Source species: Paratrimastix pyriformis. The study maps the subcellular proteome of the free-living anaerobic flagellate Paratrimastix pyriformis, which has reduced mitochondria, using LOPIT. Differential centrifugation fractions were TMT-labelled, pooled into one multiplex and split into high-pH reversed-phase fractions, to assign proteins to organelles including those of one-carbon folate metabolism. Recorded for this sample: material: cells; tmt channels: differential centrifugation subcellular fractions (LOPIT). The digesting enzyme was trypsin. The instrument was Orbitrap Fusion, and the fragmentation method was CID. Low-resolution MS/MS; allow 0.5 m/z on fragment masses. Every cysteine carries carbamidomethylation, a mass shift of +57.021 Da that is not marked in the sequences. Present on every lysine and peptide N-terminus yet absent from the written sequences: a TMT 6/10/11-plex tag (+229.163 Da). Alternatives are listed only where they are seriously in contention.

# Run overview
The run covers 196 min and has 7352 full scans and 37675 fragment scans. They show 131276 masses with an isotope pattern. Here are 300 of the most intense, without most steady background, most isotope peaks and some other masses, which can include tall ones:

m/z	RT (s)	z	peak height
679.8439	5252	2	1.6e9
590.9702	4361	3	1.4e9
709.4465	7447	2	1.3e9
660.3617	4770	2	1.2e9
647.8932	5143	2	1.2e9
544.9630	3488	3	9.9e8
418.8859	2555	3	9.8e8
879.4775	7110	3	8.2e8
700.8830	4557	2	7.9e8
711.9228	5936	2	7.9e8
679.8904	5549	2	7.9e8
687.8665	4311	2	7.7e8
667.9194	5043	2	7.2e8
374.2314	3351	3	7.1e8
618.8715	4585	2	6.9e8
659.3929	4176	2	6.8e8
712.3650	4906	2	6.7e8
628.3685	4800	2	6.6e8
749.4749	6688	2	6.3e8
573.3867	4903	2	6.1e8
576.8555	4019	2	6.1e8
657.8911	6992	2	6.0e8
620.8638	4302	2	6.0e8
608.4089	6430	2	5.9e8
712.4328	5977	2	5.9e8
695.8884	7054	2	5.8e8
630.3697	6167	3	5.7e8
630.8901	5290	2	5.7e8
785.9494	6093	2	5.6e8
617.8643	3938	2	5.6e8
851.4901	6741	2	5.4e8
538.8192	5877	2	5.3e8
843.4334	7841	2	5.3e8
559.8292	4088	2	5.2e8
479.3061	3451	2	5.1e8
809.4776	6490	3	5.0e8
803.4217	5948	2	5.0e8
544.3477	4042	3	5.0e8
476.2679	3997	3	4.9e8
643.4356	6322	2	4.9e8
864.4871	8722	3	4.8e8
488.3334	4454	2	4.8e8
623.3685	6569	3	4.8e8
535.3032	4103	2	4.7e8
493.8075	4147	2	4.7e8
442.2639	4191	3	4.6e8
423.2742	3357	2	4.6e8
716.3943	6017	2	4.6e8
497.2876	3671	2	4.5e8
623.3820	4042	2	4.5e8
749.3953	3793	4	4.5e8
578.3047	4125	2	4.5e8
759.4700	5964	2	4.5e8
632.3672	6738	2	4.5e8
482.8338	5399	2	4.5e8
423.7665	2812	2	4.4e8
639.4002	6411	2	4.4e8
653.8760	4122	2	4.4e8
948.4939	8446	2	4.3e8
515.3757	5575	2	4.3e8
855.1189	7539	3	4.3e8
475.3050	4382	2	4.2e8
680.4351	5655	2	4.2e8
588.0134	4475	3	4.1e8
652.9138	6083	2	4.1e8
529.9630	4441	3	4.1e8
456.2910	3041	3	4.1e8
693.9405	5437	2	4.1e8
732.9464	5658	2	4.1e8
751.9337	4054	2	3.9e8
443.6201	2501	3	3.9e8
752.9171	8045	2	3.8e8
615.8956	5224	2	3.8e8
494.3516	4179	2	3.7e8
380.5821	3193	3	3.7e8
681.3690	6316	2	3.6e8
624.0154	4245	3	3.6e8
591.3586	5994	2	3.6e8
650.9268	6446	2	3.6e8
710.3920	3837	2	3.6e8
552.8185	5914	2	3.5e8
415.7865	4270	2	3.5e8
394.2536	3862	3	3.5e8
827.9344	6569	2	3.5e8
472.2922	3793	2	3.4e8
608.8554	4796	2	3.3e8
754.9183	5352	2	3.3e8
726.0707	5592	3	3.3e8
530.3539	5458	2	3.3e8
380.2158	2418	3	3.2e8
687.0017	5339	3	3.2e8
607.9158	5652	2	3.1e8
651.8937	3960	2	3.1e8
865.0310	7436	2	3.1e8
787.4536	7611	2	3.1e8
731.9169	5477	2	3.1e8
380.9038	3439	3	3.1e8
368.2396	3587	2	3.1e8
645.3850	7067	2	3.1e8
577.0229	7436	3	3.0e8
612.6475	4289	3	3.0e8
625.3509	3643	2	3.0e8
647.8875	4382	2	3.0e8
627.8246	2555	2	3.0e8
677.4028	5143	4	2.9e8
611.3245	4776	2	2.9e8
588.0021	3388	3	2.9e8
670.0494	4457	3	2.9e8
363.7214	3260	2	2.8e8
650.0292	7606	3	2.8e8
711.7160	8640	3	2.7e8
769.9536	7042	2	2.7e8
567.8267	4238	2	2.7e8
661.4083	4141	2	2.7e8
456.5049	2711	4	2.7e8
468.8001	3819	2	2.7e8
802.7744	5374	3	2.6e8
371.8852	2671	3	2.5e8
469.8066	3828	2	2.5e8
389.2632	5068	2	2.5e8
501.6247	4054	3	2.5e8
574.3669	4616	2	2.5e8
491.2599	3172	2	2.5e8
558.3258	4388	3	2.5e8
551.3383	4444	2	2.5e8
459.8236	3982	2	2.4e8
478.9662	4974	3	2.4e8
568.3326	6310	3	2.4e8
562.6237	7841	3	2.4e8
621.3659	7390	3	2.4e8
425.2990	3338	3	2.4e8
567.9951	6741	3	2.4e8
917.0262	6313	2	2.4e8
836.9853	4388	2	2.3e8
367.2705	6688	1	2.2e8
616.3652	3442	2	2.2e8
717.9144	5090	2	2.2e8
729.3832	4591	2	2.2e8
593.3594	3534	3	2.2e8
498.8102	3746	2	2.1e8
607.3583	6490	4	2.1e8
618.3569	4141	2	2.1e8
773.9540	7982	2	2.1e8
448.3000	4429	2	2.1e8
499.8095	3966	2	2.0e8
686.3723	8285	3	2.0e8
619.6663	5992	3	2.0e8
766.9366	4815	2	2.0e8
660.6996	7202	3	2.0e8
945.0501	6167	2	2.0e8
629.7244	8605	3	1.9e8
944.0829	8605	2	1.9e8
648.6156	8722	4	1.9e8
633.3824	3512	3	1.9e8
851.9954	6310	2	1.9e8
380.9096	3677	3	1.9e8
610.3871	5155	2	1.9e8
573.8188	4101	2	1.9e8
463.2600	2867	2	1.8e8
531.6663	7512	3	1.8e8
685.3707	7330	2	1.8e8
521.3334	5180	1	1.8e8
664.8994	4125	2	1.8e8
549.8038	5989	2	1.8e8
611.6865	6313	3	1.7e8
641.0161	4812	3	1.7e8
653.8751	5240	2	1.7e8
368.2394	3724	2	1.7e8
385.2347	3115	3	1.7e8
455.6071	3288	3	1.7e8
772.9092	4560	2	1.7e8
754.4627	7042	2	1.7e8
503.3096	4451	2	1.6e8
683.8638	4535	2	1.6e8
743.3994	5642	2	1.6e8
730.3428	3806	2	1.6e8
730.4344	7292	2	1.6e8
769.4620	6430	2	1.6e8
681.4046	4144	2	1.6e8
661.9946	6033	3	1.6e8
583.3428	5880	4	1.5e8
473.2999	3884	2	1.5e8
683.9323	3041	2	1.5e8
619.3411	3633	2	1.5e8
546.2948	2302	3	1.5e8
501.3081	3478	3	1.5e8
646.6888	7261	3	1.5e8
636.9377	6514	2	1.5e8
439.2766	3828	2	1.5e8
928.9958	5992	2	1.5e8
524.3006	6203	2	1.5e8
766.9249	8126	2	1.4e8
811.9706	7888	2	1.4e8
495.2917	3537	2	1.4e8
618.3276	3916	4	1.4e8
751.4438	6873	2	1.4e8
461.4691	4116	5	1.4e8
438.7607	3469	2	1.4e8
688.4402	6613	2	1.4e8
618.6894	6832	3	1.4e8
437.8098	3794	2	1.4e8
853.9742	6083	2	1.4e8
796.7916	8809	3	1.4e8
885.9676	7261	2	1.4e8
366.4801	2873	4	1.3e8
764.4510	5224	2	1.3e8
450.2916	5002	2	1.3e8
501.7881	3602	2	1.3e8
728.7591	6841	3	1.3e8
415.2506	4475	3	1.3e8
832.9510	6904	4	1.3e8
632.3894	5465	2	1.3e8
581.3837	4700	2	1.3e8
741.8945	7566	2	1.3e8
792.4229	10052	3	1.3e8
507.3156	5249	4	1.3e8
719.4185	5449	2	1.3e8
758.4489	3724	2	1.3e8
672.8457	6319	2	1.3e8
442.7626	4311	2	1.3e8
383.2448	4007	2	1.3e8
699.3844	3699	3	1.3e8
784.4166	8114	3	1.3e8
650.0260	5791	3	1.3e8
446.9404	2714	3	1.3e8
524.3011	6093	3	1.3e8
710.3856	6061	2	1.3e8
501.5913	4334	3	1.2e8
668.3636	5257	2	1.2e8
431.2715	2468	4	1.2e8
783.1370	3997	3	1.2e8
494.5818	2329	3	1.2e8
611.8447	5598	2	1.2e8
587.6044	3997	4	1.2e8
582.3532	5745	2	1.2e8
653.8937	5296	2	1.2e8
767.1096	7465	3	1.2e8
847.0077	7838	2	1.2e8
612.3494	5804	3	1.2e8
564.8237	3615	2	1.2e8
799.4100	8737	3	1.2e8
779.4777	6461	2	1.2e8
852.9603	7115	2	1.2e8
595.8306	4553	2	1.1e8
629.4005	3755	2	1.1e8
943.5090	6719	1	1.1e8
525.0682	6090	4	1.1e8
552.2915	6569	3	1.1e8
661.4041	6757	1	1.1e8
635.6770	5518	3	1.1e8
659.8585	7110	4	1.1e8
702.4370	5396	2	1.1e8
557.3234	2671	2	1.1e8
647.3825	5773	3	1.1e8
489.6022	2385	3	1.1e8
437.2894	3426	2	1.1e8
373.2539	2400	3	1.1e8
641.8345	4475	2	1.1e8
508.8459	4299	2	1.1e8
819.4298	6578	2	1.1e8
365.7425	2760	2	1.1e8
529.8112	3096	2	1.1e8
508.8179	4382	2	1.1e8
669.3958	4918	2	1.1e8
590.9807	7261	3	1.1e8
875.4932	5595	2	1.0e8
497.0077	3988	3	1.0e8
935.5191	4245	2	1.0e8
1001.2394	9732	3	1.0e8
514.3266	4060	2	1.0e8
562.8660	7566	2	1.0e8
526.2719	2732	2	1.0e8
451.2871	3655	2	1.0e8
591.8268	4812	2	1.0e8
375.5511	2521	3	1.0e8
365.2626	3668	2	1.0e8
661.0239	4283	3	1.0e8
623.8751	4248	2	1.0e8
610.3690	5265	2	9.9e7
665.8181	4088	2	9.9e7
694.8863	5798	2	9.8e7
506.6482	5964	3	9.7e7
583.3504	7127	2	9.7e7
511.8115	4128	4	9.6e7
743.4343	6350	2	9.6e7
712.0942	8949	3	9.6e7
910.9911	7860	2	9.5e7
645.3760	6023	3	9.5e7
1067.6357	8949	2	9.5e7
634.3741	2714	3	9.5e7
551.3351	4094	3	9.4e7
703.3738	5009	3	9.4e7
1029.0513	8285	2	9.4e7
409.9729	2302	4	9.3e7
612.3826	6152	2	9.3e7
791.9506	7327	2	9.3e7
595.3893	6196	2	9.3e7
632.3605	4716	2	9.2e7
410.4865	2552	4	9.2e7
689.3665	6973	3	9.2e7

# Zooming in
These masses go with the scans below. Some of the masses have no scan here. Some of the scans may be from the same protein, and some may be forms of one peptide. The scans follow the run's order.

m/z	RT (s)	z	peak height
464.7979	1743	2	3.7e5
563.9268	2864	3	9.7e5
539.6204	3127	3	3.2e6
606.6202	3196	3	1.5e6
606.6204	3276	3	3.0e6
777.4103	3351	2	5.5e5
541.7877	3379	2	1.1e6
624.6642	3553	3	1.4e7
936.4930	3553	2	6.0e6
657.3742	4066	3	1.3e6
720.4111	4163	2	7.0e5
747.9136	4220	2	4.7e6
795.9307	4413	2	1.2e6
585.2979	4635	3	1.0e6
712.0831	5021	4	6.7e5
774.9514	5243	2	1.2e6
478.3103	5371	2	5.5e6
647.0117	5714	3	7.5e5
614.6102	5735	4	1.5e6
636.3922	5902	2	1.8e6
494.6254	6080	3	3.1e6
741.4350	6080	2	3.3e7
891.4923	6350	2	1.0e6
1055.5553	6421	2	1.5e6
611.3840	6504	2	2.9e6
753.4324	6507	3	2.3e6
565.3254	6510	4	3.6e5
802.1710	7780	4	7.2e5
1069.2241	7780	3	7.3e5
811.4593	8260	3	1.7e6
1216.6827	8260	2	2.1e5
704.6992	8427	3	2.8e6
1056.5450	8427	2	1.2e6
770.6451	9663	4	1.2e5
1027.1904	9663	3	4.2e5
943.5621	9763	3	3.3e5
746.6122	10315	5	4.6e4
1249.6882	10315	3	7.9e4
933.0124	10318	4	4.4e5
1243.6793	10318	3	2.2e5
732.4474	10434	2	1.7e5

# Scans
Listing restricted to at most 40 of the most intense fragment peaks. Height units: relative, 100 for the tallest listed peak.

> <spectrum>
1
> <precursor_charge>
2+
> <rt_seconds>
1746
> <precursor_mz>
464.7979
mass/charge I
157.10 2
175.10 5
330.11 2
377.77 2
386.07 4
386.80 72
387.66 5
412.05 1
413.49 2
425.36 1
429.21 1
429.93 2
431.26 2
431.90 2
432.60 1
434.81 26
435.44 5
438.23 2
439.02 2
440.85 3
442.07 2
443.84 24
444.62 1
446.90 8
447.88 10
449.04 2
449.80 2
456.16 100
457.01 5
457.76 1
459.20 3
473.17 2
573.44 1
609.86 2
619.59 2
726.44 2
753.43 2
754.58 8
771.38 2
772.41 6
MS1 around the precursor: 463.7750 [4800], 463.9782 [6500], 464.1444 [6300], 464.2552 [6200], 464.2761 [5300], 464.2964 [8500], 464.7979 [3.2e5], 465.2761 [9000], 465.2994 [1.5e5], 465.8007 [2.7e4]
ID: no confident match

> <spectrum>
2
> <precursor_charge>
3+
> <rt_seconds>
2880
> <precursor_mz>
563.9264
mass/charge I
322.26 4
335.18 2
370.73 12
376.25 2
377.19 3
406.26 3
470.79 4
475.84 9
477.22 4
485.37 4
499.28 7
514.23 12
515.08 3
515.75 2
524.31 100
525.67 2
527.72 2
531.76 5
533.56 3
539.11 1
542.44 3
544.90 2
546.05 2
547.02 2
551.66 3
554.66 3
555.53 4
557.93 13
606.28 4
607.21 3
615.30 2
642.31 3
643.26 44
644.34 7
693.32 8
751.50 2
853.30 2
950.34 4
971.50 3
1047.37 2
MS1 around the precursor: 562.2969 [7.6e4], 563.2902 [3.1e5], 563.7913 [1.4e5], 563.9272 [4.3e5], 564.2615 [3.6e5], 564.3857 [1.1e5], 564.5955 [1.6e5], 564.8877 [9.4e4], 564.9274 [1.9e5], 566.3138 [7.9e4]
ID: FHEPPCSEAACR (almost certain)
From: Ion-transporting P-type ATPase (PAPYR_2775, A0ABQ8UP26)
Explained peaks:
ion	m/z
b3²⁺	322.26
b4²⁺	370.73
b1	377.19
y3	406.26
y8²⁺	475.84
y4	477.22
b6²⁺	499.28
b2	514.23
b2 iso1	515.08
y9²⁺	524.31
precursor-H2O³⁺	557.93
y5	606.28
b3 or b9²⁺	643.26
y6	693.32
y7	853.30
y8	950.34
y9	1047.37

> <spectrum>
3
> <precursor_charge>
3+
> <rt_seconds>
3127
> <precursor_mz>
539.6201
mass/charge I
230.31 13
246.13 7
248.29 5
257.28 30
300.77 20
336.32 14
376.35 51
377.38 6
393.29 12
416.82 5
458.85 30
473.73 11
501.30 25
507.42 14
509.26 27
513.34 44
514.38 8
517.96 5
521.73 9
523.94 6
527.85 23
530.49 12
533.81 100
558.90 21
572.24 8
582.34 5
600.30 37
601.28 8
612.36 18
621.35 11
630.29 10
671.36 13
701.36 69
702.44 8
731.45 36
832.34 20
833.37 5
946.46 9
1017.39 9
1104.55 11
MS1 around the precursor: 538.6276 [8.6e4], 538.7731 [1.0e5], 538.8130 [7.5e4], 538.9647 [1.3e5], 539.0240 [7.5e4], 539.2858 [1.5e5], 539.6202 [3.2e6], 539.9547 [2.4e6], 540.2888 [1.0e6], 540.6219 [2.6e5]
ID: GVDAEMNASHK (almost certain)
From: Exosome complex uclease (PAPYR_3478, A0ABQ8UMN3)
Explained peaks:
ion	m/z
y2²⁺	257.28
y4²⁺	336.32
y1	376.35
y1 iso1	377.38
y5²⁺	393.29
b6²⁺	416.82
y6²⁺	458.85
b7²⁺	473.73
b3	501.30
b8²⁺	509.26
y2	513.34
precursor-H2O³⁺	533.81
y8²⁺	558.90
b4	572.24
y3-H2O	582.34
y3	600.30
y3 iso1	601.28
b10-H2O²⁺	612.36
b10²⁺	621.35
y4	671.36
b5	701.36
b5 iso1	702.44
b6	832.34
b6 iso1	833.37
b7	946.46
b8	1017.39
b9	1104.55

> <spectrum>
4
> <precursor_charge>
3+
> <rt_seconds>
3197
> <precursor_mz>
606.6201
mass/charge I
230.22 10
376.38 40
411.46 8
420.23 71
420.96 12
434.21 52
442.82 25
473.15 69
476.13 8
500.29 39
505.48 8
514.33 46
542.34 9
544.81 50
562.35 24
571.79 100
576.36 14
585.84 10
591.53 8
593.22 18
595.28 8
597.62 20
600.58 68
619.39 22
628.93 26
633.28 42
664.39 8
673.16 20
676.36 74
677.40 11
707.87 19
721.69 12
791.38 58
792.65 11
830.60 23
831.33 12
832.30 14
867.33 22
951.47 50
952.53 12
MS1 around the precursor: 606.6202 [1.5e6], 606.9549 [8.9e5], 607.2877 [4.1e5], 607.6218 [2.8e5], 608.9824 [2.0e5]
ID: QDCPHCN(+0.98)GGWK (almost certain)
From: Histidine kinase (PAPYR_703, A0ABQ8UZ95)
Explained peaks:
ion	m/z
y1	376.38
b5²⁺	434.21
b2	473.15
y6²⁺	476.13
b6²⁺	514.33
y7²⁺	544.81
y2	562.35
b7²⁺	571.79
y8²⁺	593.22
y3	619.39
b9²⁺	628.93
b3	633.28
y9²⁺	673.16
y4	676.36
y4 iso1	677.40
b10²⁺	721.69
y5	791.38
b5	867.33
y6	951.47
y6 iso1	952.53

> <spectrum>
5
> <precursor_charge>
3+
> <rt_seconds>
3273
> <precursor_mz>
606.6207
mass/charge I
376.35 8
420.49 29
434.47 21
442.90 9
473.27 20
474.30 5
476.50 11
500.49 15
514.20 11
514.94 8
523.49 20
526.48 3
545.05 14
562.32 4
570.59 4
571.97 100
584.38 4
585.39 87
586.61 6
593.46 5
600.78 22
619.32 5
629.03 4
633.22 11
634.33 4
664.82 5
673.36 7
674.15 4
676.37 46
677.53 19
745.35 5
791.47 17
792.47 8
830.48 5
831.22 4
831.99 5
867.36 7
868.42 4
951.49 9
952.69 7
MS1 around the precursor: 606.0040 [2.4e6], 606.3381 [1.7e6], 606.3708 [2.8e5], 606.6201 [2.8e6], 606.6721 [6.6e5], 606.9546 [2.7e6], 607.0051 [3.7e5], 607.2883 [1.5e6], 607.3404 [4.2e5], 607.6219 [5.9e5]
The same precursor as scan 4. The peaks in common include that scan's y3, y4, y5, y6, y6²⁺, y7²⁺, y8²⁺ and y9²⁺.
ID: QDCPHCN(+0.98)GGWK (almost certain)
From: Histidine kinase (PAPYR_703, A0ABQ8UZ95)
Explained peaks:
ion	m/z
y1	376.35
b5²⁺	434.47
b2	473.27
b2 iso1	474.30
y6²⁺	476.50
b6²⁺	514.20
y7²⁺	545.05
y2	562.32
b7²⁺	571.97
y8²⁺	593.46
y3	619.32
b3	633.22
b3 iso1	634.33
y9²⁺	673.36
y4	676.37
y4 iso1	677.53
y5	791.47
y5 iso1	792.47
b5	867.36
b5 iso1	868.42
y6	951.49
y6 iso1	952.69

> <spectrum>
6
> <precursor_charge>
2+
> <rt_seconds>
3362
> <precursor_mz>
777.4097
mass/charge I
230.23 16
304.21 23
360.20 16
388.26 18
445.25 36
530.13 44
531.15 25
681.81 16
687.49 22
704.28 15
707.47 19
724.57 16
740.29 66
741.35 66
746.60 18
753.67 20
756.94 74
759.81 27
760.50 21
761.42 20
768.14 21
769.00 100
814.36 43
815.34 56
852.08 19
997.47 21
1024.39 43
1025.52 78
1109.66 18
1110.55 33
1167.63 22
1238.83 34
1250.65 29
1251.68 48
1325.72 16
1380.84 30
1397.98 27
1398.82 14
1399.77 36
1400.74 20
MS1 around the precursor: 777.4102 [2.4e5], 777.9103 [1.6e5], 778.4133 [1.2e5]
ID: SAGPGSQPLPEER (more likely than not)
From: DNA repair protein RAD50 (PAPYR_561, A0ABQ8UTX3), if the peptide is right
Explained peaks:
ion	m/z
y2	304.21
a2	360.20
b2	388.26
b3	445.25
y4	530.13
y6	740.29
precursor-H2O²⁺	768.14
b7	814.36
b9	1024.39
y10	1109.66
b11	1250.65

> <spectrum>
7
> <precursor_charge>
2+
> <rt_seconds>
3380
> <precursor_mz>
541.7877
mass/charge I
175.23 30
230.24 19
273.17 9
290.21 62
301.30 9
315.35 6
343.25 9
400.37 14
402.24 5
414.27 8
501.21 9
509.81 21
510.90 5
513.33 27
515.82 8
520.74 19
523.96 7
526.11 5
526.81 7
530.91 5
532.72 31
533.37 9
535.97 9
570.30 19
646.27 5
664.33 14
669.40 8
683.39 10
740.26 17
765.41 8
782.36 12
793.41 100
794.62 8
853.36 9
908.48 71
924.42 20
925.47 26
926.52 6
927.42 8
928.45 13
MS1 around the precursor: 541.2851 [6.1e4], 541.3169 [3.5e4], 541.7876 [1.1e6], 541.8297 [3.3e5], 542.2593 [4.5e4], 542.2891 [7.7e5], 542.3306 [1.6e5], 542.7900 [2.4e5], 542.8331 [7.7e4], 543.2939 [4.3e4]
ID: LASYEDR (highly likely)
From: Uncharacterized protein (PAPYR_9447, A0ABQ8UAW7)
Explained peaks:
ion	m/z
y1	175.23
y2-NH3	273.17
y2	290.21
a1	315.35
b1	343.25
y3-NH3	402.24
b2	414.27
b3	501.21
precursor-H2O²⁺	532.72
b4-H2O	646.27
b4	664.33
y5	669.40
y6	740.26
a5	765.41
b5	793.41
b6	908.48

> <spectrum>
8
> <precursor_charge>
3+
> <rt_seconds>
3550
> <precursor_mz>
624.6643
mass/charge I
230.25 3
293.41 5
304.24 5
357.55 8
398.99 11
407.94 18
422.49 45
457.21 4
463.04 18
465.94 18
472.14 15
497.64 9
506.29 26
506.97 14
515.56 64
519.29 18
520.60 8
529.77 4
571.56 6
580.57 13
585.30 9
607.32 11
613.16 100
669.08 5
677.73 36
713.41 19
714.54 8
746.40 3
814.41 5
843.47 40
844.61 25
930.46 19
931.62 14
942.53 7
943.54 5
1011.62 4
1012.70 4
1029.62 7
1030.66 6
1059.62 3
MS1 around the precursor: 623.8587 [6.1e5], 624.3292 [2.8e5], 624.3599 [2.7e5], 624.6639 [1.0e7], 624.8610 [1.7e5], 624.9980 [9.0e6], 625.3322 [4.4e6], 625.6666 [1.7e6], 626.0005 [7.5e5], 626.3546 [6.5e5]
ID: NQLQTQSPNISQER (almost certain)
From: Histidine kinase (PAPYR_703, A0ABQ8UZ95)
Explained peaks:
ion	m/z
y2	304.24
b5²⁺	407.94
y7²⁺	422.49
y8²⁺	465.94
b7-H2O²⁺	506.29
b7²⁺	515.56
y4	519.29
y9²⁺	529.77
y10²⁺	580.57
b3	585.30
b10²⁺	677.73
b4	713.41
b4 iso1	714.54
y6	746.40
b5	814.41
y7	843.47
y7 iso1	844.61
y8	930.46
y8 iso1	931.62
b6	942.53
b6 iso1	943.54
b7-H2O	1011.62
b7	1029.62

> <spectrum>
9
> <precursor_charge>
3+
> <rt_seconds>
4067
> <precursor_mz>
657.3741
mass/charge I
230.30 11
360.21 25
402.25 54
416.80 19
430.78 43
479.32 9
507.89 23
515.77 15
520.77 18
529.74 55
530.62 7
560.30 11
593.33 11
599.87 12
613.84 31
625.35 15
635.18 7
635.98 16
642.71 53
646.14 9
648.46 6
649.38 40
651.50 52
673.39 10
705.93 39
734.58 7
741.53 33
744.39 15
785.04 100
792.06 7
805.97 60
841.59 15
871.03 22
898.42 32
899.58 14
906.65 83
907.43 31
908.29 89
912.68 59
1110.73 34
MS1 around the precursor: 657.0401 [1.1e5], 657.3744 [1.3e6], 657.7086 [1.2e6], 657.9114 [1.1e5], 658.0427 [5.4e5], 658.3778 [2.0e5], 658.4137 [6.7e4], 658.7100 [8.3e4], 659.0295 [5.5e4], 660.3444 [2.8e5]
ID: GDTKPTPAALAEANR (almost certain)
From: DNA polymerase delta subunit 3 (PAPYR_3046, A0ABQ8UPN7)
Explained peaks:
ion	m/z
y3	360.21
b2	402.25
b4²⁺	430.78
b5²⁺	479.32
b6²⁺	529.74
y5	560.30
b8²⁺	613.84
b9²⁺	649.38
precursor-H2O³⁺	651.50
y6	673.39
b10²⁺	705.93
y12²⁺	734.58
b11²⁺	741.53
y7	744.39
y13²⁺	785.04
b12²⁺	805.97
b13²⁺	841.59
b14²⁺	898.42
y9	912.68
y11	1110.73

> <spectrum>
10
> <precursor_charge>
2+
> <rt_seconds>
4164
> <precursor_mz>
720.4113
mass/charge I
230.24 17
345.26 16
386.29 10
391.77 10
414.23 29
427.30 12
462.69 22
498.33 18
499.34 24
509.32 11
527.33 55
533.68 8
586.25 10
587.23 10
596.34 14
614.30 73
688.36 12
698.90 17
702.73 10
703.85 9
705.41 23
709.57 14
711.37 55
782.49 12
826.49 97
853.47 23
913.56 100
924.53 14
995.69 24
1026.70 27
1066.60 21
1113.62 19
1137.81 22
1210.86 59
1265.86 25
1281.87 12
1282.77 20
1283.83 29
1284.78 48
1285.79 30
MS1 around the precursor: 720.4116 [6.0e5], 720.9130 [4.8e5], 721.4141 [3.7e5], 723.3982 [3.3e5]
ID: PSLSPAAAAAAQR (almost certain)
From: Uncharacterized protein (PAPYR_6280, A0ABQ8UFH3)
Explained peaks:
ion	m/z
a2	386.29
b2	414.23
y4-H2O	427.30
y5-H2O	498.33
a3	499.34
b3-H2O	509.32
b3	527.33
a4	586.25
y6	587.23
b4-H2O	596.34
b4	614.30
b6	782.49
y9	826.49
b7	853.47
y10	913.56
b8	924.53
b9	995.69
y11	1026.70
b10	1066.60
y12	1113.62
b11	1137.81
b12	1265.86

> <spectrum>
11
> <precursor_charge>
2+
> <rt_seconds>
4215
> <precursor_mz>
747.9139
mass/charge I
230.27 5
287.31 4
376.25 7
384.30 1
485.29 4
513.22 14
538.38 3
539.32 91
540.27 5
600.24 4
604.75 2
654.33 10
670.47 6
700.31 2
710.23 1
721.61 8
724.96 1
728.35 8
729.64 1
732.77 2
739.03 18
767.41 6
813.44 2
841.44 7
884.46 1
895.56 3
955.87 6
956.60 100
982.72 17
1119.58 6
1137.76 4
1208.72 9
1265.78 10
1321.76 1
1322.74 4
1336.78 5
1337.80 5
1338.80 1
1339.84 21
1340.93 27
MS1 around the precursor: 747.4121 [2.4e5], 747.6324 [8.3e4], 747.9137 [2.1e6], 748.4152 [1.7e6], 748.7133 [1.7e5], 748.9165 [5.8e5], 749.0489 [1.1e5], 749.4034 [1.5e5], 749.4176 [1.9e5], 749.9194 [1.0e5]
ID: GPESQIDYK (almost certain)
From: Decapping nuclease (PAPYR_6546, A0ABQ8UGG1)
Explained peaks:
ion	m/z
b1	287.31
y1	376.25
a3	485.29
b3	513.22
y2	539.32
y2 iso1	540.27
b4	600.24
y3	654.33
b5	728.35
precursor-H2O²⁺	739.03
y4	767.41
b6	841.44
y5	895.56
b7	956.60
b8	1119.58
y8	1208.72

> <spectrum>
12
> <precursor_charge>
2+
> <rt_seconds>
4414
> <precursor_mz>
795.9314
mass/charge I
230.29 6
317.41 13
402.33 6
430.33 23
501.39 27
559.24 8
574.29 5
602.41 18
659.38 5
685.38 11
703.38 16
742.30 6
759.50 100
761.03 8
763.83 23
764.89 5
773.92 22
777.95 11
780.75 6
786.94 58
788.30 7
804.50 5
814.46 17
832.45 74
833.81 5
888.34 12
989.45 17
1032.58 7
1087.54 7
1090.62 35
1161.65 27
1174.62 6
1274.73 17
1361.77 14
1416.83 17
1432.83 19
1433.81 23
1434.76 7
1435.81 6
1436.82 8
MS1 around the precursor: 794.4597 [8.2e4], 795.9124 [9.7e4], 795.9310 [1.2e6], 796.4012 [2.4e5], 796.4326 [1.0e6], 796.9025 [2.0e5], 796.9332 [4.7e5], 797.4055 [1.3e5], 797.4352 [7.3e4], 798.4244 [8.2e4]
ID: SLATTEPSASLER (almost certain)
From: Ion-transporting P-type ATPase (PAPYR_2775, A0ABQ8UP26)
Explained peaks:
ion	m/z
b1	317.41
a2	402.33
b2	430.33
b3	501.39
a4	574.29
b4	602.41
b5-H2O	685.38
b5	703.38
y7-NH3	742.30
y7	759.50
precursor-H2O²⁺	786.94
a6	804.50
b6-H2O	814.46
b6	832.45
y8	888.34
y9	989.45
b9	1087.54
y10	1090.62
y11	1161.65
b10	1174.62
y12	1274.73
b12	1416.83

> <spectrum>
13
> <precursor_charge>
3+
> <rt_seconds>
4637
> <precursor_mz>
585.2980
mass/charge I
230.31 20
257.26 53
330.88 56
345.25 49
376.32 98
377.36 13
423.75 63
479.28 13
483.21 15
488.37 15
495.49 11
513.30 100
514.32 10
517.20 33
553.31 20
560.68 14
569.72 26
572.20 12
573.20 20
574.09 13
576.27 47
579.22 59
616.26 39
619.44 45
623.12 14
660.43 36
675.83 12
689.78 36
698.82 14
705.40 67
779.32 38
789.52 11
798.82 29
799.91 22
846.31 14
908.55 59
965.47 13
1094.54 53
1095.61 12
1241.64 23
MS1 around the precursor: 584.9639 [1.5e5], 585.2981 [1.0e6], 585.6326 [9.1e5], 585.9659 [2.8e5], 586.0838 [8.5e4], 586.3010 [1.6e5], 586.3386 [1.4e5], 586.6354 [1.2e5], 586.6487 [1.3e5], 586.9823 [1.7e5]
ID: N(+0.98)GDVYEGEFHK (almost certain)
From: MORN motif protein (PAPYR_3775, A0ABQ8UNL6)
Explained peaks:
ion	m/z
y2²⁺	257.26
y3²⁺	330.88
b1	345.25
y1	376.32
y1 iso1	377.36
y5²⁺	423.75
y6-H2O²⁺	479.28
b7²⁺	483.21
y6²⁺	488.37
y2-H2O	495.49
y2	513.30
y2 iso1	514.32
b3	517.20
y7²⁺	569.72
b4	616.26
y8²⁺	619.44
y3	660.43
b10²⁺	689.78
y10²⁺	705.40
b5	779.32
y4	789.52
y5	846.31
b6	908.55
b7	965.47
b8	1094.54
b8 iso1	1095.61
b9	1241.64

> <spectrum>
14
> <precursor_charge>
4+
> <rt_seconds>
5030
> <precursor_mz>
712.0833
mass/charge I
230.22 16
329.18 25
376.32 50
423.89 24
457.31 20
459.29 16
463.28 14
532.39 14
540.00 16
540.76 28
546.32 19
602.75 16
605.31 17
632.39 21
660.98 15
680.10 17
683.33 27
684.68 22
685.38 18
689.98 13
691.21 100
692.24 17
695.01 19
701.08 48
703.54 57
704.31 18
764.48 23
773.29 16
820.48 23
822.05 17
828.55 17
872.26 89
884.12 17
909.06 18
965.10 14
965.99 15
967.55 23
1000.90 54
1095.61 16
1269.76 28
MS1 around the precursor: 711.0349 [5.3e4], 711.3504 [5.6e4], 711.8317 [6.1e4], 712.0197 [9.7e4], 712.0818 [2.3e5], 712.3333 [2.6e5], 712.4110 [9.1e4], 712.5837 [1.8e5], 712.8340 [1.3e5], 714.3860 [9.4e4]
ID: GVCHYANGDVYEGDWMDDKR (almost certain)
From: MORN motif protein (PAPYR_3775, A0ABQ8UNL6)
Explained peaks:
ion	m/z
b5²⁺	423.89
b6²⁺	459.29
y2	532.39
b3	546.32
b9²⁺	602.75
b4	683.33
y9²⁺	691.21
y11²⁺	822.05
b5-H2O	828.55
b14²⁺	884.12
y14²⁺	965.10
y15²⁺	1000.90

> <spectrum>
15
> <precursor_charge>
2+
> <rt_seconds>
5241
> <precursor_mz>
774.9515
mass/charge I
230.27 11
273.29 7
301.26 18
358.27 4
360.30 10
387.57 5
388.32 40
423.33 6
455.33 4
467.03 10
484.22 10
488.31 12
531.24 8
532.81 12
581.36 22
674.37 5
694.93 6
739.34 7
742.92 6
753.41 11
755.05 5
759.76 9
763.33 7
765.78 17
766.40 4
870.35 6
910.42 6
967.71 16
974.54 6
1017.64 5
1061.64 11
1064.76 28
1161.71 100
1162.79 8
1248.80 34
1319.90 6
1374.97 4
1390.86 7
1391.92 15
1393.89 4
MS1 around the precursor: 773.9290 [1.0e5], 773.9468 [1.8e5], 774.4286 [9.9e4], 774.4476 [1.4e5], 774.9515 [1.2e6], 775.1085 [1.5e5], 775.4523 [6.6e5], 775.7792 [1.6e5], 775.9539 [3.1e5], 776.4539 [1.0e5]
ID: ASPPPPGVELVTR (almost certain)
From: Uncharacterized protein (PAPYR_3680, A0ABQ8UPR7)
Explained peaks:
ion	m/z
a1	273.29
b1	301.26
y3-NH3	358.27
a2	360.30
y7²⁺	387.57
b2	388.32
y9²⁺	484.22
y4	488.31
y10²⁺	532.81
y11²⁺	581.36
precursor-H2O²⁺	765.78
y9	967.71
b9	1061.64
y10	1064.76
y11	1161.71
y11 iso1	1162.79
y12	1248.80
b12	1374.97

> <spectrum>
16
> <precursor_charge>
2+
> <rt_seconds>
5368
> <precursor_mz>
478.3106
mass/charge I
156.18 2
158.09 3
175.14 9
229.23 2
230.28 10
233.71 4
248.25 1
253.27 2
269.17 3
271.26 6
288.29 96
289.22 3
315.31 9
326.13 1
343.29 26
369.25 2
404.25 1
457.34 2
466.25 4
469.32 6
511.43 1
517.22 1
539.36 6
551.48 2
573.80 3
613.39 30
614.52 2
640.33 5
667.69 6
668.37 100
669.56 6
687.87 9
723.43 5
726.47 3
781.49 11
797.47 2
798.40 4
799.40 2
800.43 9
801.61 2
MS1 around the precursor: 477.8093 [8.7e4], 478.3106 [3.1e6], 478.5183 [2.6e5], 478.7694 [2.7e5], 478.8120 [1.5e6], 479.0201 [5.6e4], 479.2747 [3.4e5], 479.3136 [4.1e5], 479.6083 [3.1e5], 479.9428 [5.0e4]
ID: not identified

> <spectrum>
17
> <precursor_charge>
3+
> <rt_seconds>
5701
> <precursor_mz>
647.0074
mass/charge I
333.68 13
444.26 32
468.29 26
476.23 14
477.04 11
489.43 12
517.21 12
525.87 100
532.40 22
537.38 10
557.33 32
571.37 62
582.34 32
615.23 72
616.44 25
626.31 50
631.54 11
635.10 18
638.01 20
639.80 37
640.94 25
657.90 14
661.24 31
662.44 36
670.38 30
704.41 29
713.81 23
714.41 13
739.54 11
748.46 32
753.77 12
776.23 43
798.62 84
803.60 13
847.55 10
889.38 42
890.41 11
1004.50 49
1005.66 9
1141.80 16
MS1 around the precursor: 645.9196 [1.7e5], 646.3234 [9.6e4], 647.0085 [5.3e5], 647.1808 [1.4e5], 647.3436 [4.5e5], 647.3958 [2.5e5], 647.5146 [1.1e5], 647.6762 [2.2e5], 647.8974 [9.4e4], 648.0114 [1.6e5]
ID: VDLLQHDLDESQAAR (almost certain)
From: Cep57 centrosome localisation domain-containing protein (PAPYR_2773, A0ABQ8UQZ1)
Explained peaks:
ion	m/z
b2	444.26
b6²⁺	468.29
b7²⁺	525.87
y5	532.40
b3	557.33
y10²⁺	571.37
b8²⁺	582.34
y11²⁺	635.10
b9²⁺	639.80
y6	661.24
b4	670.38
b10²⁺	704.41
y7	776.23
b5	798.62
b13²⁺	847.55
y8	889.38
y8 iso1	890.41
y9	1004.50
y9 iso1	1005.66

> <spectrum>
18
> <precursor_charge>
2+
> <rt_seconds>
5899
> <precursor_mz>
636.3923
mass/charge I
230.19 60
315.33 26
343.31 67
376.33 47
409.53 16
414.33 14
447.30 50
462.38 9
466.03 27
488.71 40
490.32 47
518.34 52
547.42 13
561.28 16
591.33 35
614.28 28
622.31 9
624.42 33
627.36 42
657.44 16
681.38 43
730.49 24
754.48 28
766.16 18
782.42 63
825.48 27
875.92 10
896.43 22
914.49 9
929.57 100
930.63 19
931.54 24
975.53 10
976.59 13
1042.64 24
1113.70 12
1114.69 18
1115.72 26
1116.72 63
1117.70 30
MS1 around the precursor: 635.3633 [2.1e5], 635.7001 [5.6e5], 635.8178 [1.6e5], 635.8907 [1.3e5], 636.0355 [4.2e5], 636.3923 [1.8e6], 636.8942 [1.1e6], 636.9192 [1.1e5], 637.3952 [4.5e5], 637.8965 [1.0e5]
ID: LFTYAAK (almost certain)
From: Uncharacterized protein (PAPYR_6280, A0ABQ8UFH3)
Explained peaks:
ion	m/z
a1	315.33
b1	343.31
y1	376.33
y2	447.30
a2	462.38
b2	490.32
y3	518.34
b3	591.33
precursor-H2O²⁺	627.36
y4	681.38
b4	754.48
y5	782.42
b5	825.48
b6	896.43
y6	929.57
y6 iso1	930.63

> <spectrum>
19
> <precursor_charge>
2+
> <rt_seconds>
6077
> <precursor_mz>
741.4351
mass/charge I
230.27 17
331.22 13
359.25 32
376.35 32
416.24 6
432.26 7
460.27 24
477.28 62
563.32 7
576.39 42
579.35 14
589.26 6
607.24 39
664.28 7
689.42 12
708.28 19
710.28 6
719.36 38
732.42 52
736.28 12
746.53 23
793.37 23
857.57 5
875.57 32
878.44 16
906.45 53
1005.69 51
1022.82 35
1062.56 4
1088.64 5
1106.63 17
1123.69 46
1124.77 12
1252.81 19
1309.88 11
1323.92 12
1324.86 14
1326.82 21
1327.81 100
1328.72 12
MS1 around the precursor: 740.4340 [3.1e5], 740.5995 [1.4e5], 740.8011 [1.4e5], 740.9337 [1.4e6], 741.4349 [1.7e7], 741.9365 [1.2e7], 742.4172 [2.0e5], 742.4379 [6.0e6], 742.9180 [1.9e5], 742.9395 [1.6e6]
ID: ETFEGLVTK (almost certain)
From: DNA repair protein RAD50 (PAPYR_561, A0ABQ8UTX3)
Explained peaks:
ion	m/z
a1	331.22
b1	359.25
y1	376.35
a2	432.26
b2	460.27
y2	477.28
y3	576.39
a3	579.35
b3-H2O	589.26
b3	607.24
y4	689.42
precursor-H2O²⁺	732.42
b4	736.28
y5	746.53
b5	793.37
y6-H2O	857.57
y6	875.57
a6	878.44
b6	906.45
b7	1005.69
y7	1022.82
b8-H2O	1088.64
b8	1106.63
y8	1123.69
y8 iso1	1124.77

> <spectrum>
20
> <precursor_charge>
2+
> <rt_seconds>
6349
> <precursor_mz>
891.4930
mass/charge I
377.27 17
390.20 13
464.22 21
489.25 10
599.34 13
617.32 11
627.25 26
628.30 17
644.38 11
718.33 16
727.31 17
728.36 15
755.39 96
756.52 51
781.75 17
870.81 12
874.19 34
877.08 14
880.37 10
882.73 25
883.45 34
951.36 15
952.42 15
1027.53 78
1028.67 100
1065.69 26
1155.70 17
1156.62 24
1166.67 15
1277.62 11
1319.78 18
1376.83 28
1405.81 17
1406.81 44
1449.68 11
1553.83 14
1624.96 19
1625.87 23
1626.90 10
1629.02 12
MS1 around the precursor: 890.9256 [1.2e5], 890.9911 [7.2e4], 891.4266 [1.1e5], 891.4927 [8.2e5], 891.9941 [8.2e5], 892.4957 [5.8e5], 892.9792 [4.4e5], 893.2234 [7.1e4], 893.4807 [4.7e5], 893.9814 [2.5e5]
ID: not identified

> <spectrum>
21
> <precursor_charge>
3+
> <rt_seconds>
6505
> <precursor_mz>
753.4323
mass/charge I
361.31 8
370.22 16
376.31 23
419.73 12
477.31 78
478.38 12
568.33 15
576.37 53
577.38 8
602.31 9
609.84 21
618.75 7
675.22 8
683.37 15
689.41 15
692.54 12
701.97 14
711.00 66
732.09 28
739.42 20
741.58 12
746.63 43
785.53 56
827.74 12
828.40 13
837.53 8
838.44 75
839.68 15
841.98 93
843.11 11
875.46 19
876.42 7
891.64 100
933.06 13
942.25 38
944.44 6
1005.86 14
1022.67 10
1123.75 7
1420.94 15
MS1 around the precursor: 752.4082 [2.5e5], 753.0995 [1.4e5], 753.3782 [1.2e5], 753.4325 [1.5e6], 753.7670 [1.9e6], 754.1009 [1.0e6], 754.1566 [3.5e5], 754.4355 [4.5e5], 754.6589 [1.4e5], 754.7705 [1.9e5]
Against scan 19, this peptide measures about 776.42 Da heavier. The peaks in common include that scan's y1, y2, y3, y4, y5, y6, y7 and y8.
ID: SVVSHVPAETFEGLVTK (almost certain)
From: DNA repair protein RAD50 (PAPYR_561, A0ABQ8UTX3)
Explained peaks:
ion	m/z
b5-H2O²⁺	361.31
b5²⁺	370.22
y1	376.31
b6²⁺	419.73
y2	477.31
y2 iso1	478.38
b9²⁺	568.33
y3	576.37
y3 iso1	577.38
b4	602.31
b10-H2O²⁺	609.84
b10²⁺	618.75
b11-H2O²⁺	683.37
y4	689.41
b11²⁺	692.54
y11-H2O²⁺	701.97
y11²⁺	711.00
b5	739.42
y5	746.63
b13²⁺	785.53
b6	838.44
b14²⁺	841.98
y6	875.46
y6 iso1	876.42
b15²⁺	891.64
b16-H2O²⁺	933.06
b16²⁺	942.25
y7	1022.67
y8	1123.75

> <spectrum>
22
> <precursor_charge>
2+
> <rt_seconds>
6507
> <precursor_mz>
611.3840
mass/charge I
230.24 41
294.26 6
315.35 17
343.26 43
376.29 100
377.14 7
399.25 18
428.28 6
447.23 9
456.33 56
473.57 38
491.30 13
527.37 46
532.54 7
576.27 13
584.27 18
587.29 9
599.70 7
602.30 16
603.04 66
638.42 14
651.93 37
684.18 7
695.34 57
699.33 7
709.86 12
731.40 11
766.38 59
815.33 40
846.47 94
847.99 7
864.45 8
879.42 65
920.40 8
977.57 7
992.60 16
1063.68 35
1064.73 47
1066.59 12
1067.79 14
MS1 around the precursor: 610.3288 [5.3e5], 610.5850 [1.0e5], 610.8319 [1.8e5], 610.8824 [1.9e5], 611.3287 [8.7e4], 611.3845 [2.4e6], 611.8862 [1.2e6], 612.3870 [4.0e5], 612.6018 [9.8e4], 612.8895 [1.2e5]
ID: LLAGFDK (almost certain)
From: Uncharacterized protein (PAPYR_7724, A0ABQ8UCA6)
Explained peaks:
ion	m/z
a1	315.35
b1	343.26
y1	376.29
y1 iso1	377.14
a2	428.28
b2	456.33
y2	491.30
b3	527.37
b4	584.27
precursor-H2O²⁺	602.30
y3	638.42
y4	695.34
b5	731.40
y5	766.38
b6	846.47
y6	879.42

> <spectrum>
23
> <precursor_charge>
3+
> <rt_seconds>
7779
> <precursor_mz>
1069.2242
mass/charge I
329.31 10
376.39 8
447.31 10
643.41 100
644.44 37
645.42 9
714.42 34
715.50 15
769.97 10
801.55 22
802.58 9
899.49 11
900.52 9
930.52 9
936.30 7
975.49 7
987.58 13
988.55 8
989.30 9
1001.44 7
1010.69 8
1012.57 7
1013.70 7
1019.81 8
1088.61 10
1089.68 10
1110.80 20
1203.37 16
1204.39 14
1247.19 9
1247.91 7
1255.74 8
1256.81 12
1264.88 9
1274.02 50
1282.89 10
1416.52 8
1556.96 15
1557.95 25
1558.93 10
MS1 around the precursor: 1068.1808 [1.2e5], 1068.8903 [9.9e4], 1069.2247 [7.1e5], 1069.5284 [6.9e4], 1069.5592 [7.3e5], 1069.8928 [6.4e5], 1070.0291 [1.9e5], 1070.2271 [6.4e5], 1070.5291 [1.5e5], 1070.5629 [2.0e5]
ID: VPTDGTVLDGATTVDESMVTGESAPVAK (almost certain)
From: Ion-transporting P-type ATPase (PAPYR_2775, A0ABQ8UP26)
Explained peaks:
ion	m/z
b1	329.31
y1	376.39
y2	447.31
y4	643.41
y4 iso1	644.44
y5	714.42
y5 iso1	715.50
b14-H2O²⁺	769.97
y6	801.55
y6 iso1	802.58
b7	899.49
y7	930.52
y8	987.58
y8 iso1	988.55
b8	1012.57
y9	1088.61
b22²⁺ or y22²⁺	1203.37
b11	1255.74
y24²⁺	1282.89
b14	1556.96

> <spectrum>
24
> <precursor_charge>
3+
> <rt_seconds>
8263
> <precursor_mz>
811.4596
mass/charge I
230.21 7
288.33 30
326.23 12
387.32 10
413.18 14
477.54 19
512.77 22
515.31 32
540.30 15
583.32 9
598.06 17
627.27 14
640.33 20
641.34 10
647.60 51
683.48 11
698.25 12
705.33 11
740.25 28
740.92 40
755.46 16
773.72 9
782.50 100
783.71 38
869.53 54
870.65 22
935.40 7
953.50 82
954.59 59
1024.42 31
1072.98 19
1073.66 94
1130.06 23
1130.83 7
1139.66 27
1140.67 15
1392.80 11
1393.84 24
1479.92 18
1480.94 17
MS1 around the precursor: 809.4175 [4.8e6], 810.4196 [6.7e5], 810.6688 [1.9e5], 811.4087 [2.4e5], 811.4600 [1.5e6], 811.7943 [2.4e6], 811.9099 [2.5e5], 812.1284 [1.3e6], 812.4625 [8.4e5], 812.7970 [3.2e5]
ID: ATLPAVSPLDVDAPTDGPVVIR (almost certain)
From: Ion-transporting P-type ATPase (PAPYR_2775, A0ABQ8UP26)
Explained peaks:
ion	m/z
y2	288.33
y3	387.32
y9²⁺	477.54
y10²⁺	512.77
b3	515.31
b9²⁺	540.30
y5	583.32
b10²⁺	598.06
y6	640.33
y6 iso1	641.34
b11²⁺	647.60
b5	683.48
b12²⁺	705.33
b13²⁺	740.25
y7	755.46
b6 or y15²⁺	782.50
b7	869.53
b7 iso1	870.65
y9-H2O	935.40
y9	953.50
y9 iso1	954.59
y10	1024.42
b20²⁺	1072.98
b21²⁺	1130.06
y11	1139.66
y11 iso1	1140.67
b13	1479.92
b13 iso1	1480.94

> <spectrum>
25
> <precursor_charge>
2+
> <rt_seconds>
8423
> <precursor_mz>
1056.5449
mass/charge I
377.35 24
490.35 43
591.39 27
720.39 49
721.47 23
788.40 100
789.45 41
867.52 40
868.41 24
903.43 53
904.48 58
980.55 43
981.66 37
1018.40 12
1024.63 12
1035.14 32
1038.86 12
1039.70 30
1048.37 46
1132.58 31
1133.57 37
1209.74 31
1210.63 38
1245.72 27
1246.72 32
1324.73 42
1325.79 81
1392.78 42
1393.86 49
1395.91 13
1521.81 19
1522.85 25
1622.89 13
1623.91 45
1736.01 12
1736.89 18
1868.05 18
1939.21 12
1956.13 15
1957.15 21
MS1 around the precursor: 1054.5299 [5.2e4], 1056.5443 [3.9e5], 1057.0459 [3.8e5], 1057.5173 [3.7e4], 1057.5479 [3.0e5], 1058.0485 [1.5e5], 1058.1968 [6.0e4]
ID: FLTEFINDDAQITEAR (almost certain)
From: Epsin (PAPYR_635, A0ABQ8UU48)
Explained peaks:
ion	m/z
b1	377.35
b2	490.35
b3	591.39
b4	720.39
b4 iso1	721.47
y7	788.40
y7 iso1	789.45
b5	867.52
b5 iso1	868.41
y8	903.43
b6	980.55
y9	1018.40
precursor-NH3²⁺	1048.37
y10	1132.58
b8	1209.74
y11	1245.72
b9	1324.73
y12	1392.78
b10	1395.91
y13	1521.81
y14	1622.89
y15	1736.01

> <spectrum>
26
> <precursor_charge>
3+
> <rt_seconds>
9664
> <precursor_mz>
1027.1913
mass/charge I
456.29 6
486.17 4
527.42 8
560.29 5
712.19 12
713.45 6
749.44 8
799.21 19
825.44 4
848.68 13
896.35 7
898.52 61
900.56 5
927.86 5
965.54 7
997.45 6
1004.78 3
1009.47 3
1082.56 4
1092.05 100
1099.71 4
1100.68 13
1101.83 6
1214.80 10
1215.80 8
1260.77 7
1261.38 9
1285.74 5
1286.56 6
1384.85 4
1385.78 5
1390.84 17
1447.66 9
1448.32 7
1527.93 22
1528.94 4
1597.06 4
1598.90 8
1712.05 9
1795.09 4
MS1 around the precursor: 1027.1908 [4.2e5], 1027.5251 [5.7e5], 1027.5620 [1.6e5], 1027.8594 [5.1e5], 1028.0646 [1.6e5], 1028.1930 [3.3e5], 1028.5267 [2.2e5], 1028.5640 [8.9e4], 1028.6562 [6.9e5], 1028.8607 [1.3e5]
ID: AANPEIAGFNPDAVVVCQVPQLQMNPA (highly likely)
From: Histidine kinase (PAPYR_703, A0ABQ8UZ95)
Explained peaks:
ion	m/z
b3	486.17
y5	560.29
b5	712.19
b13²⁺	749.44
b14²⁺	799.21
b6	825.44
b15²⁺	848.68
b7	896.35
y8	898.52
y9	997.45
b19²⁺	1092.05
b9	1100.68
b9 iso1	1101.83
b10	1214.80
b10 iso1	1215.80
b22²⁺	1260.77
y11	1285.74
y12	1384.85
b25²⁺	1447.66
b14	1597.06
b16	1795.09

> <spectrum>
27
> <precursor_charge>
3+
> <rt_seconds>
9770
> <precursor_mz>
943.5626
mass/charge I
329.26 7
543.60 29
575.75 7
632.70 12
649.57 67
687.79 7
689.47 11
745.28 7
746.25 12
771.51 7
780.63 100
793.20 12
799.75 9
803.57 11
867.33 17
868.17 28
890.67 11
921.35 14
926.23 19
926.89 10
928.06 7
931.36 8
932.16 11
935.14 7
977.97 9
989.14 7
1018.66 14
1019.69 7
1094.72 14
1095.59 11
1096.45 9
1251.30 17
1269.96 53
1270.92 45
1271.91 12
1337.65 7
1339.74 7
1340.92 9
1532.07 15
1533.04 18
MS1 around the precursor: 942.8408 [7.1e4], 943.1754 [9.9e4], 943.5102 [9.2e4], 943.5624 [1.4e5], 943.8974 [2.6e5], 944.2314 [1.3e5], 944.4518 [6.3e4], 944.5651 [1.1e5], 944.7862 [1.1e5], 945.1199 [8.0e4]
ID: VVASAAKPDFDPLALPTLLLYR (more likely than not)
From: Epsin (PAPYR_635, A0ABQ8UU48), if the peptide is right
Explained peaks:
ion	m/z
b1	329.26
b7²⁺	543.60
b9²⁺	649.57
b11²⁺	780.63
b14²⁺	921.35
b15²⁺	977.97
y11	1269.96
y11 iso1	1270.92
y13	1532.07
y13 iso1	1533.04

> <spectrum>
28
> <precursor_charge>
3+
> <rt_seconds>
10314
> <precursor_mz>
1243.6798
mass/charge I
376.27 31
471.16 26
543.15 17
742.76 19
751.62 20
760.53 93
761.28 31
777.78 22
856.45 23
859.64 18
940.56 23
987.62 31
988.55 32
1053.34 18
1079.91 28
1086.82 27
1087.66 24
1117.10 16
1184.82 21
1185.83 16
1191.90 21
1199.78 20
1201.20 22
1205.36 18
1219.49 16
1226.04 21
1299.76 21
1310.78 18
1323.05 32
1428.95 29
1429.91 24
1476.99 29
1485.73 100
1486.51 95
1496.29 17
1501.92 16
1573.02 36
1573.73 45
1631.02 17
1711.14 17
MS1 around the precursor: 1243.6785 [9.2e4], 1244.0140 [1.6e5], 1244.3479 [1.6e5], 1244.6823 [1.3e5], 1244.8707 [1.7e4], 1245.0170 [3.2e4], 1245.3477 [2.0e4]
ID: LQPSTAILMDTTAGTECPIATQLVQVGDVLK (highly likely)
From: Ion-transporting P-type ATPase (PAPYR_2775, A0ABQ8UP26)
Explained peaks:
ion	m/z
y1	376.27
b12²⁺	751.62
y5	760.53
y6	859.64
b7	940.56
y7	987.62
y8	1086.82
b9	1184.82
b9 iso1	1185.83
y9	1199.78
b10	1299.76
y10-NH3	1310.78
y11	1428.95
y11 iso1	1429.91
b26²⁺	1485.73
b12	1501.92
b13	1573.02

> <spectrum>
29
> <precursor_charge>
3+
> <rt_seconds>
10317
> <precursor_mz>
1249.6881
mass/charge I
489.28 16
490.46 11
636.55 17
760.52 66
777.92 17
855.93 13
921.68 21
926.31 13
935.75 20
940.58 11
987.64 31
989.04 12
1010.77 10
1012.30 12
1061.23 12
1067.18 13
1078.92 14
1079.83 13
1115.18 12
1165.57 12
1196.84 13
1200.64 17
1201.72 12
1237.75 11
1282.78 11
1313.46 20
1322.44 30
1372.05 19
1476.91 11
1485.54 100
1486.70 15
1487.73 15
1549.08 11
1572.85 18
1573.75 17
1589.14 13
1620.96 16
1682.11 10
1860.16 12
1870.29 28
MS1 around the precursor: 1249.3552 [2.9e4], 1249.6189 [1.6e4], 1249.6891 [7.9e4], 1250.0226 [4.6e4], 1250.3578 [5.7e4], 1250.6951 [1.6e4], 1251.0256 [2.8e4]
ID: LQPSTAILM(+15.99)DTTAGTECPIATQLVQVGDVLK with an M+2 precursor (about even) or LQPSTAILM(+15.99)DTTAGTECPIATQ(+0.98)LVQVGDVLK with an M+1 precursor (less likely)
From: Ion-transporting P-type ATPase (PAPYR_2775, A0ABQ8UP26), if the peptide is right
Explained peaks (top candidate):
ion	m/z
y2	489.28
y5	760.52
y15²⁺	935.75
b7	940.58
y7	987.64
b18²⁺	1067.18
y20²⁺	1165.57
b9	1200.64
b9 iso1	1201.72
y28²⁺ or b13	1589.14
y15	1870.29

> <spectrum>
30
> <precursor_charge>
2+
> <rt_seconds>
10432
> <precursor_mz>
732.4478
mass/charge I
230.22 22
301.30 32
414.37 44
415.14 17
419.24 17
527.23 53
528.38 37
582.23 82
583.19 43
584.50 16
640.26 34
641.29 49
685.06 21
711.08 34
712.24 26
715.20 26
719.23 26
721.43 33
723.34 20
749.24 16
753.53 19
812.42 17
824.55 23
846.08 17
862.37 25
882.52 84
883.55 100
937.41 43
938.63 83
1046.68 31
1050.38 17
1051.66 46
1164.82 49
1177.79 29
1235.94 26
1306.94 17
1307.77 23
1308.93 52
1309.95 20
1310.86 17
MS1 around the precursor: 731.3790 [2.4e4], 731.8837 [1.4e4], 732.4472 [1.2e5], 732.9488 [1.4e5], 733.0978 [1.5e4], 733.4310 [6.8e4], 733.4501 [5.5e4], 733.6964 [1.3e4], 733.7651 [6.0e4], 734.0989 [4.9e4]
ID: ALLLLEYMLR (almost certain)
From: Epsin (PAPYR_635, A0ABQ8UU48)
Explained peaks:
ion	m/z
b1	301.30
b2	414.37
y3	419.24
b3	527.23
y4	582.23
b4	640.26
y5	711.08
precursor-H2O²⁺	723.34
b5	753.53
y6	824.55
b6	882.52
y7	937.41
y8	1050.38

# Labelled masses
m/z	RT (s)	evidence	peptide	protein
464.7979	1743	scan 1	unassigned	-
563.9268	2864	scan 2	FHEPPCSEAACR	Ion-transporting P-type ATPase (A0ABQ8UP26)
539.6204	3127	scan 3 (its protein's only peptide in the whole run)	GVDAEMNASHK	Exosome complex uclease (A0ABQ8UMN3) (rests on one peptide)
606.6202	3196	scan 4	QDCPHCN(+0.98)GGWK	Histidine kinase (A0ABQ8UZ95)
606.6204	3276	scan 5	QDCPHCN(+0.98)GGWK	Histidine kinase (A0ABQ8UZ95)
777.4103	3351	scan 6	SAGPGSQPLPEER (uncertain)	DNA repair protein RAD50 (A0ABQ8UTX3), if the peptide is right
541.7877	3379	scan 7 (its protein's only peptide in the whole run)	LASYEDR	Uncharacterized protein (A0ABQ8UAW7) (rests on one peptide)
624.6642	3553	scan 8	NQLQTQSPNISQER	Histidine kinase (A0ABQ8UZ95)
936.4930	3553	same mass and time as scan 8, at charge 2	NQLQTQSPNISQER	Histidine kinase (A0ABQ8UZ95)
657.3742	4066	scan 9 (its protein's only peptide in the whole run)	GDTKPTPAALAEANR	DNA polymerase delta subunit 3 (A0ABQ8UPN7) (rests on one peptide)
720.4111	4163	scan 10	PSLSPAAAAAAQR	Uncharacterized protein (A0ABQ8UFH3)
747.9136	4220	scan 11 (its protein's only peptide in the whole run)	GPESQIDYK	Decapping nuclease (A0ABQ8UGG1) (rests on one peptide)
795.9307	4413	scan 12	SLATTEPSASLER	Ion-transporting P-type ATPase (A0ABQ8UP26)
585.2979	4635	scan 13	N(+0.98)GDVYEGEFHK	MORN motif protein (A0ABQ8UNL6)
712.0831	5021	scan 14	GVCHYANGDVYEGDWMDDKR	MORN motif protein (A0ABQ8UNL6)
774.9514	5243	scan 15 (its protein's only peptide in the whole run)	ASPPPPGVELVTR	Uncharacterized protein (A0ABQ8UPR7) (rests on one peptide)
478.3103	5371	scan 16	unassigned	-
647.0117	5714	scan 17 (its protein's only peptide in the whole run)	VDLLQHDLDESQAAR	Cep57 centrosome localisation domain-containing protein (A0ABQ8UQZ1) (rests on one peptide)
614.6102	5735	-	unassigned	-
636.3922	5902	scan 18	LFTYAAK	Uncharacterized protein (A0ABQ8UFH3)
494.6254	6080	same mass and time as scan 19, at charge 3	ETFEGLVTK	DNA repair protein RAD50 (A0ABQ8UTX3)
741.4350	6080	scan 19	ETFEGLVTK	DNA repair protein RAD50 (A0ABQ8UTX3)
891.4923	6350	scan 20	unassigned	-
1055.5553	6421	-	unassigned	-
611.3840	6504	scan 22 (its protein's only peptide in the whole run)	LLAGFDK	Uncharacterized protein (A0ABQ8UCA6) (rests on one peptide)
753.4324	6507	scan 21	SVVSHVPAETFEGLVTK	DNA repair protein RAD50 (A0ABQ8UTX3)
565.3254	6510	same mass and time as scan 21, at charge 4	SVVSHVPAETFEGLVTK	DNA repair protein RAD50 (A0ABQ8UTX3)
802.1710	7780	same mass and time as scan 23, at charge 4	VPTDGTVLDGATTVDESMVTGESAPVAK	Ion-transporting P-type ATPase (A0ABQ8UP26)
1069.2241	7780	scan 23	VPTDGTVLDGATTVDESMVTGESAPVAK	Ion-transporting P-type ATPase (A0ABQ8UP26)
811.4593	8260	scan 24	ATLPAVSPLDVDAPTDGPVVIR	Ion-transporting P-type ATPase (A0ABQ8UP26)
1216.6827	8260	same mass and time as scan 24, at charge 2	ATLPAVSPLDVDAPTDGPVVIR	Ion-transporting P-type ATPase (A0ABQ8UP26)
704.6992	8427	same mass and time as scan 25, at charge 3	FLTEFINDDAQITEAR	Epsin (A0ABQ8UU48)
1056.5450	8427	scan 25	FLTEFINDDAQITEAR	Epsin (A0ABQ8UU48)
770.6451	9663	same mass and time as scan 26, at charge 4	AANPEIAGFNPDAVVVCQVPQLQMNPA	Histidine kinase (A0ABQ8UZ95)
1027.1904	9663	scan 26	AANPEIAGFNPDAVVVCQVPQLQMNPA	Histidine kinase (A0ABQ8UZ95)
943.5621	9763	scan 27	VVASAAKPDFDPLALPTLLLYR (uncertain)	Epsin (A0ABQ8UU48), if the peptide is right
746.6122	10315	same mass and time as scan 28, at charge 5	LQPSTAILMDTTAGTECPIATQLVQVGDVLK	Ion-transporting P-type ATPase (A0ABQ8UP26)
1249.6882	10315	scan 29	LQPSTAILM(+15.99)DTTAGTECPIATQLVQVGDVLK with an M+2 precursor (uncertain)	Ion-transporting P-type ATPase (A0ABQ8UP26), if the peptide is right
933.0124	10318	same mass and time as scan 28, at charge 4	LQPSTAILMDTTAGTECPIATQLVQVGDVLK	Ion-transporting P-type ATPase (A0ABQ8UP26)
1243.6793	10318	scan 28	LQPSTAILMDTTAGTECPIATQLVQVGDVLK	Ion-transporting P-type ATPase (A0ABQ8UP26)
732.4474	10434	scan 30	ALLLLEYMLR	Epsin (A0ABQ8UU48)

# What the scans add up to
- Scans 2, 12, 23, 24 and 28: 5 peptides of Ion-transporting P-type ATPase (PAPYR_2775, A0ABQ8UP26). These scans cover residues 185-196, 315-327, 433-454, 846-876 and 883-910 of its 1404 residues. Scan 29 may belong here too.
- Scans 4, 5, 8 and 26: 3 peptides of Histidine kinase (PAPYR_703, A0ABQ8UZ95). These scans cover residues 127-153, 159-172 and 319-329 of its 2527 residues.
- Scans 10 and 18: 2 peptides of Uncharacterized protein (PAPYR_6280, A0ABQ8UFH3). These scans cover residues 237-256 of its 384 residues.
- Scans 13 and 14: 2 peptides of MORN motif protein (PAPYR_3775, A0ABQ8UNL6). These scans cover residues 87-106 and 453-463 of its 777 residues.
- Scans 19 and 21: 2 peptides of DNA repair protein RAD50 (PAPYR_561, A0ABQ8UTX3). These scans cover residues 138-154 of its 819 residues. Scan 6 may belong here too.
- Scans 25 and 30: 2 peptides of Epsin (PAPYR_635, A0ABQ8UU48). These scans cover residues 163-172 and 215-230 of its 1087 residues. Scan 27 may belong here too.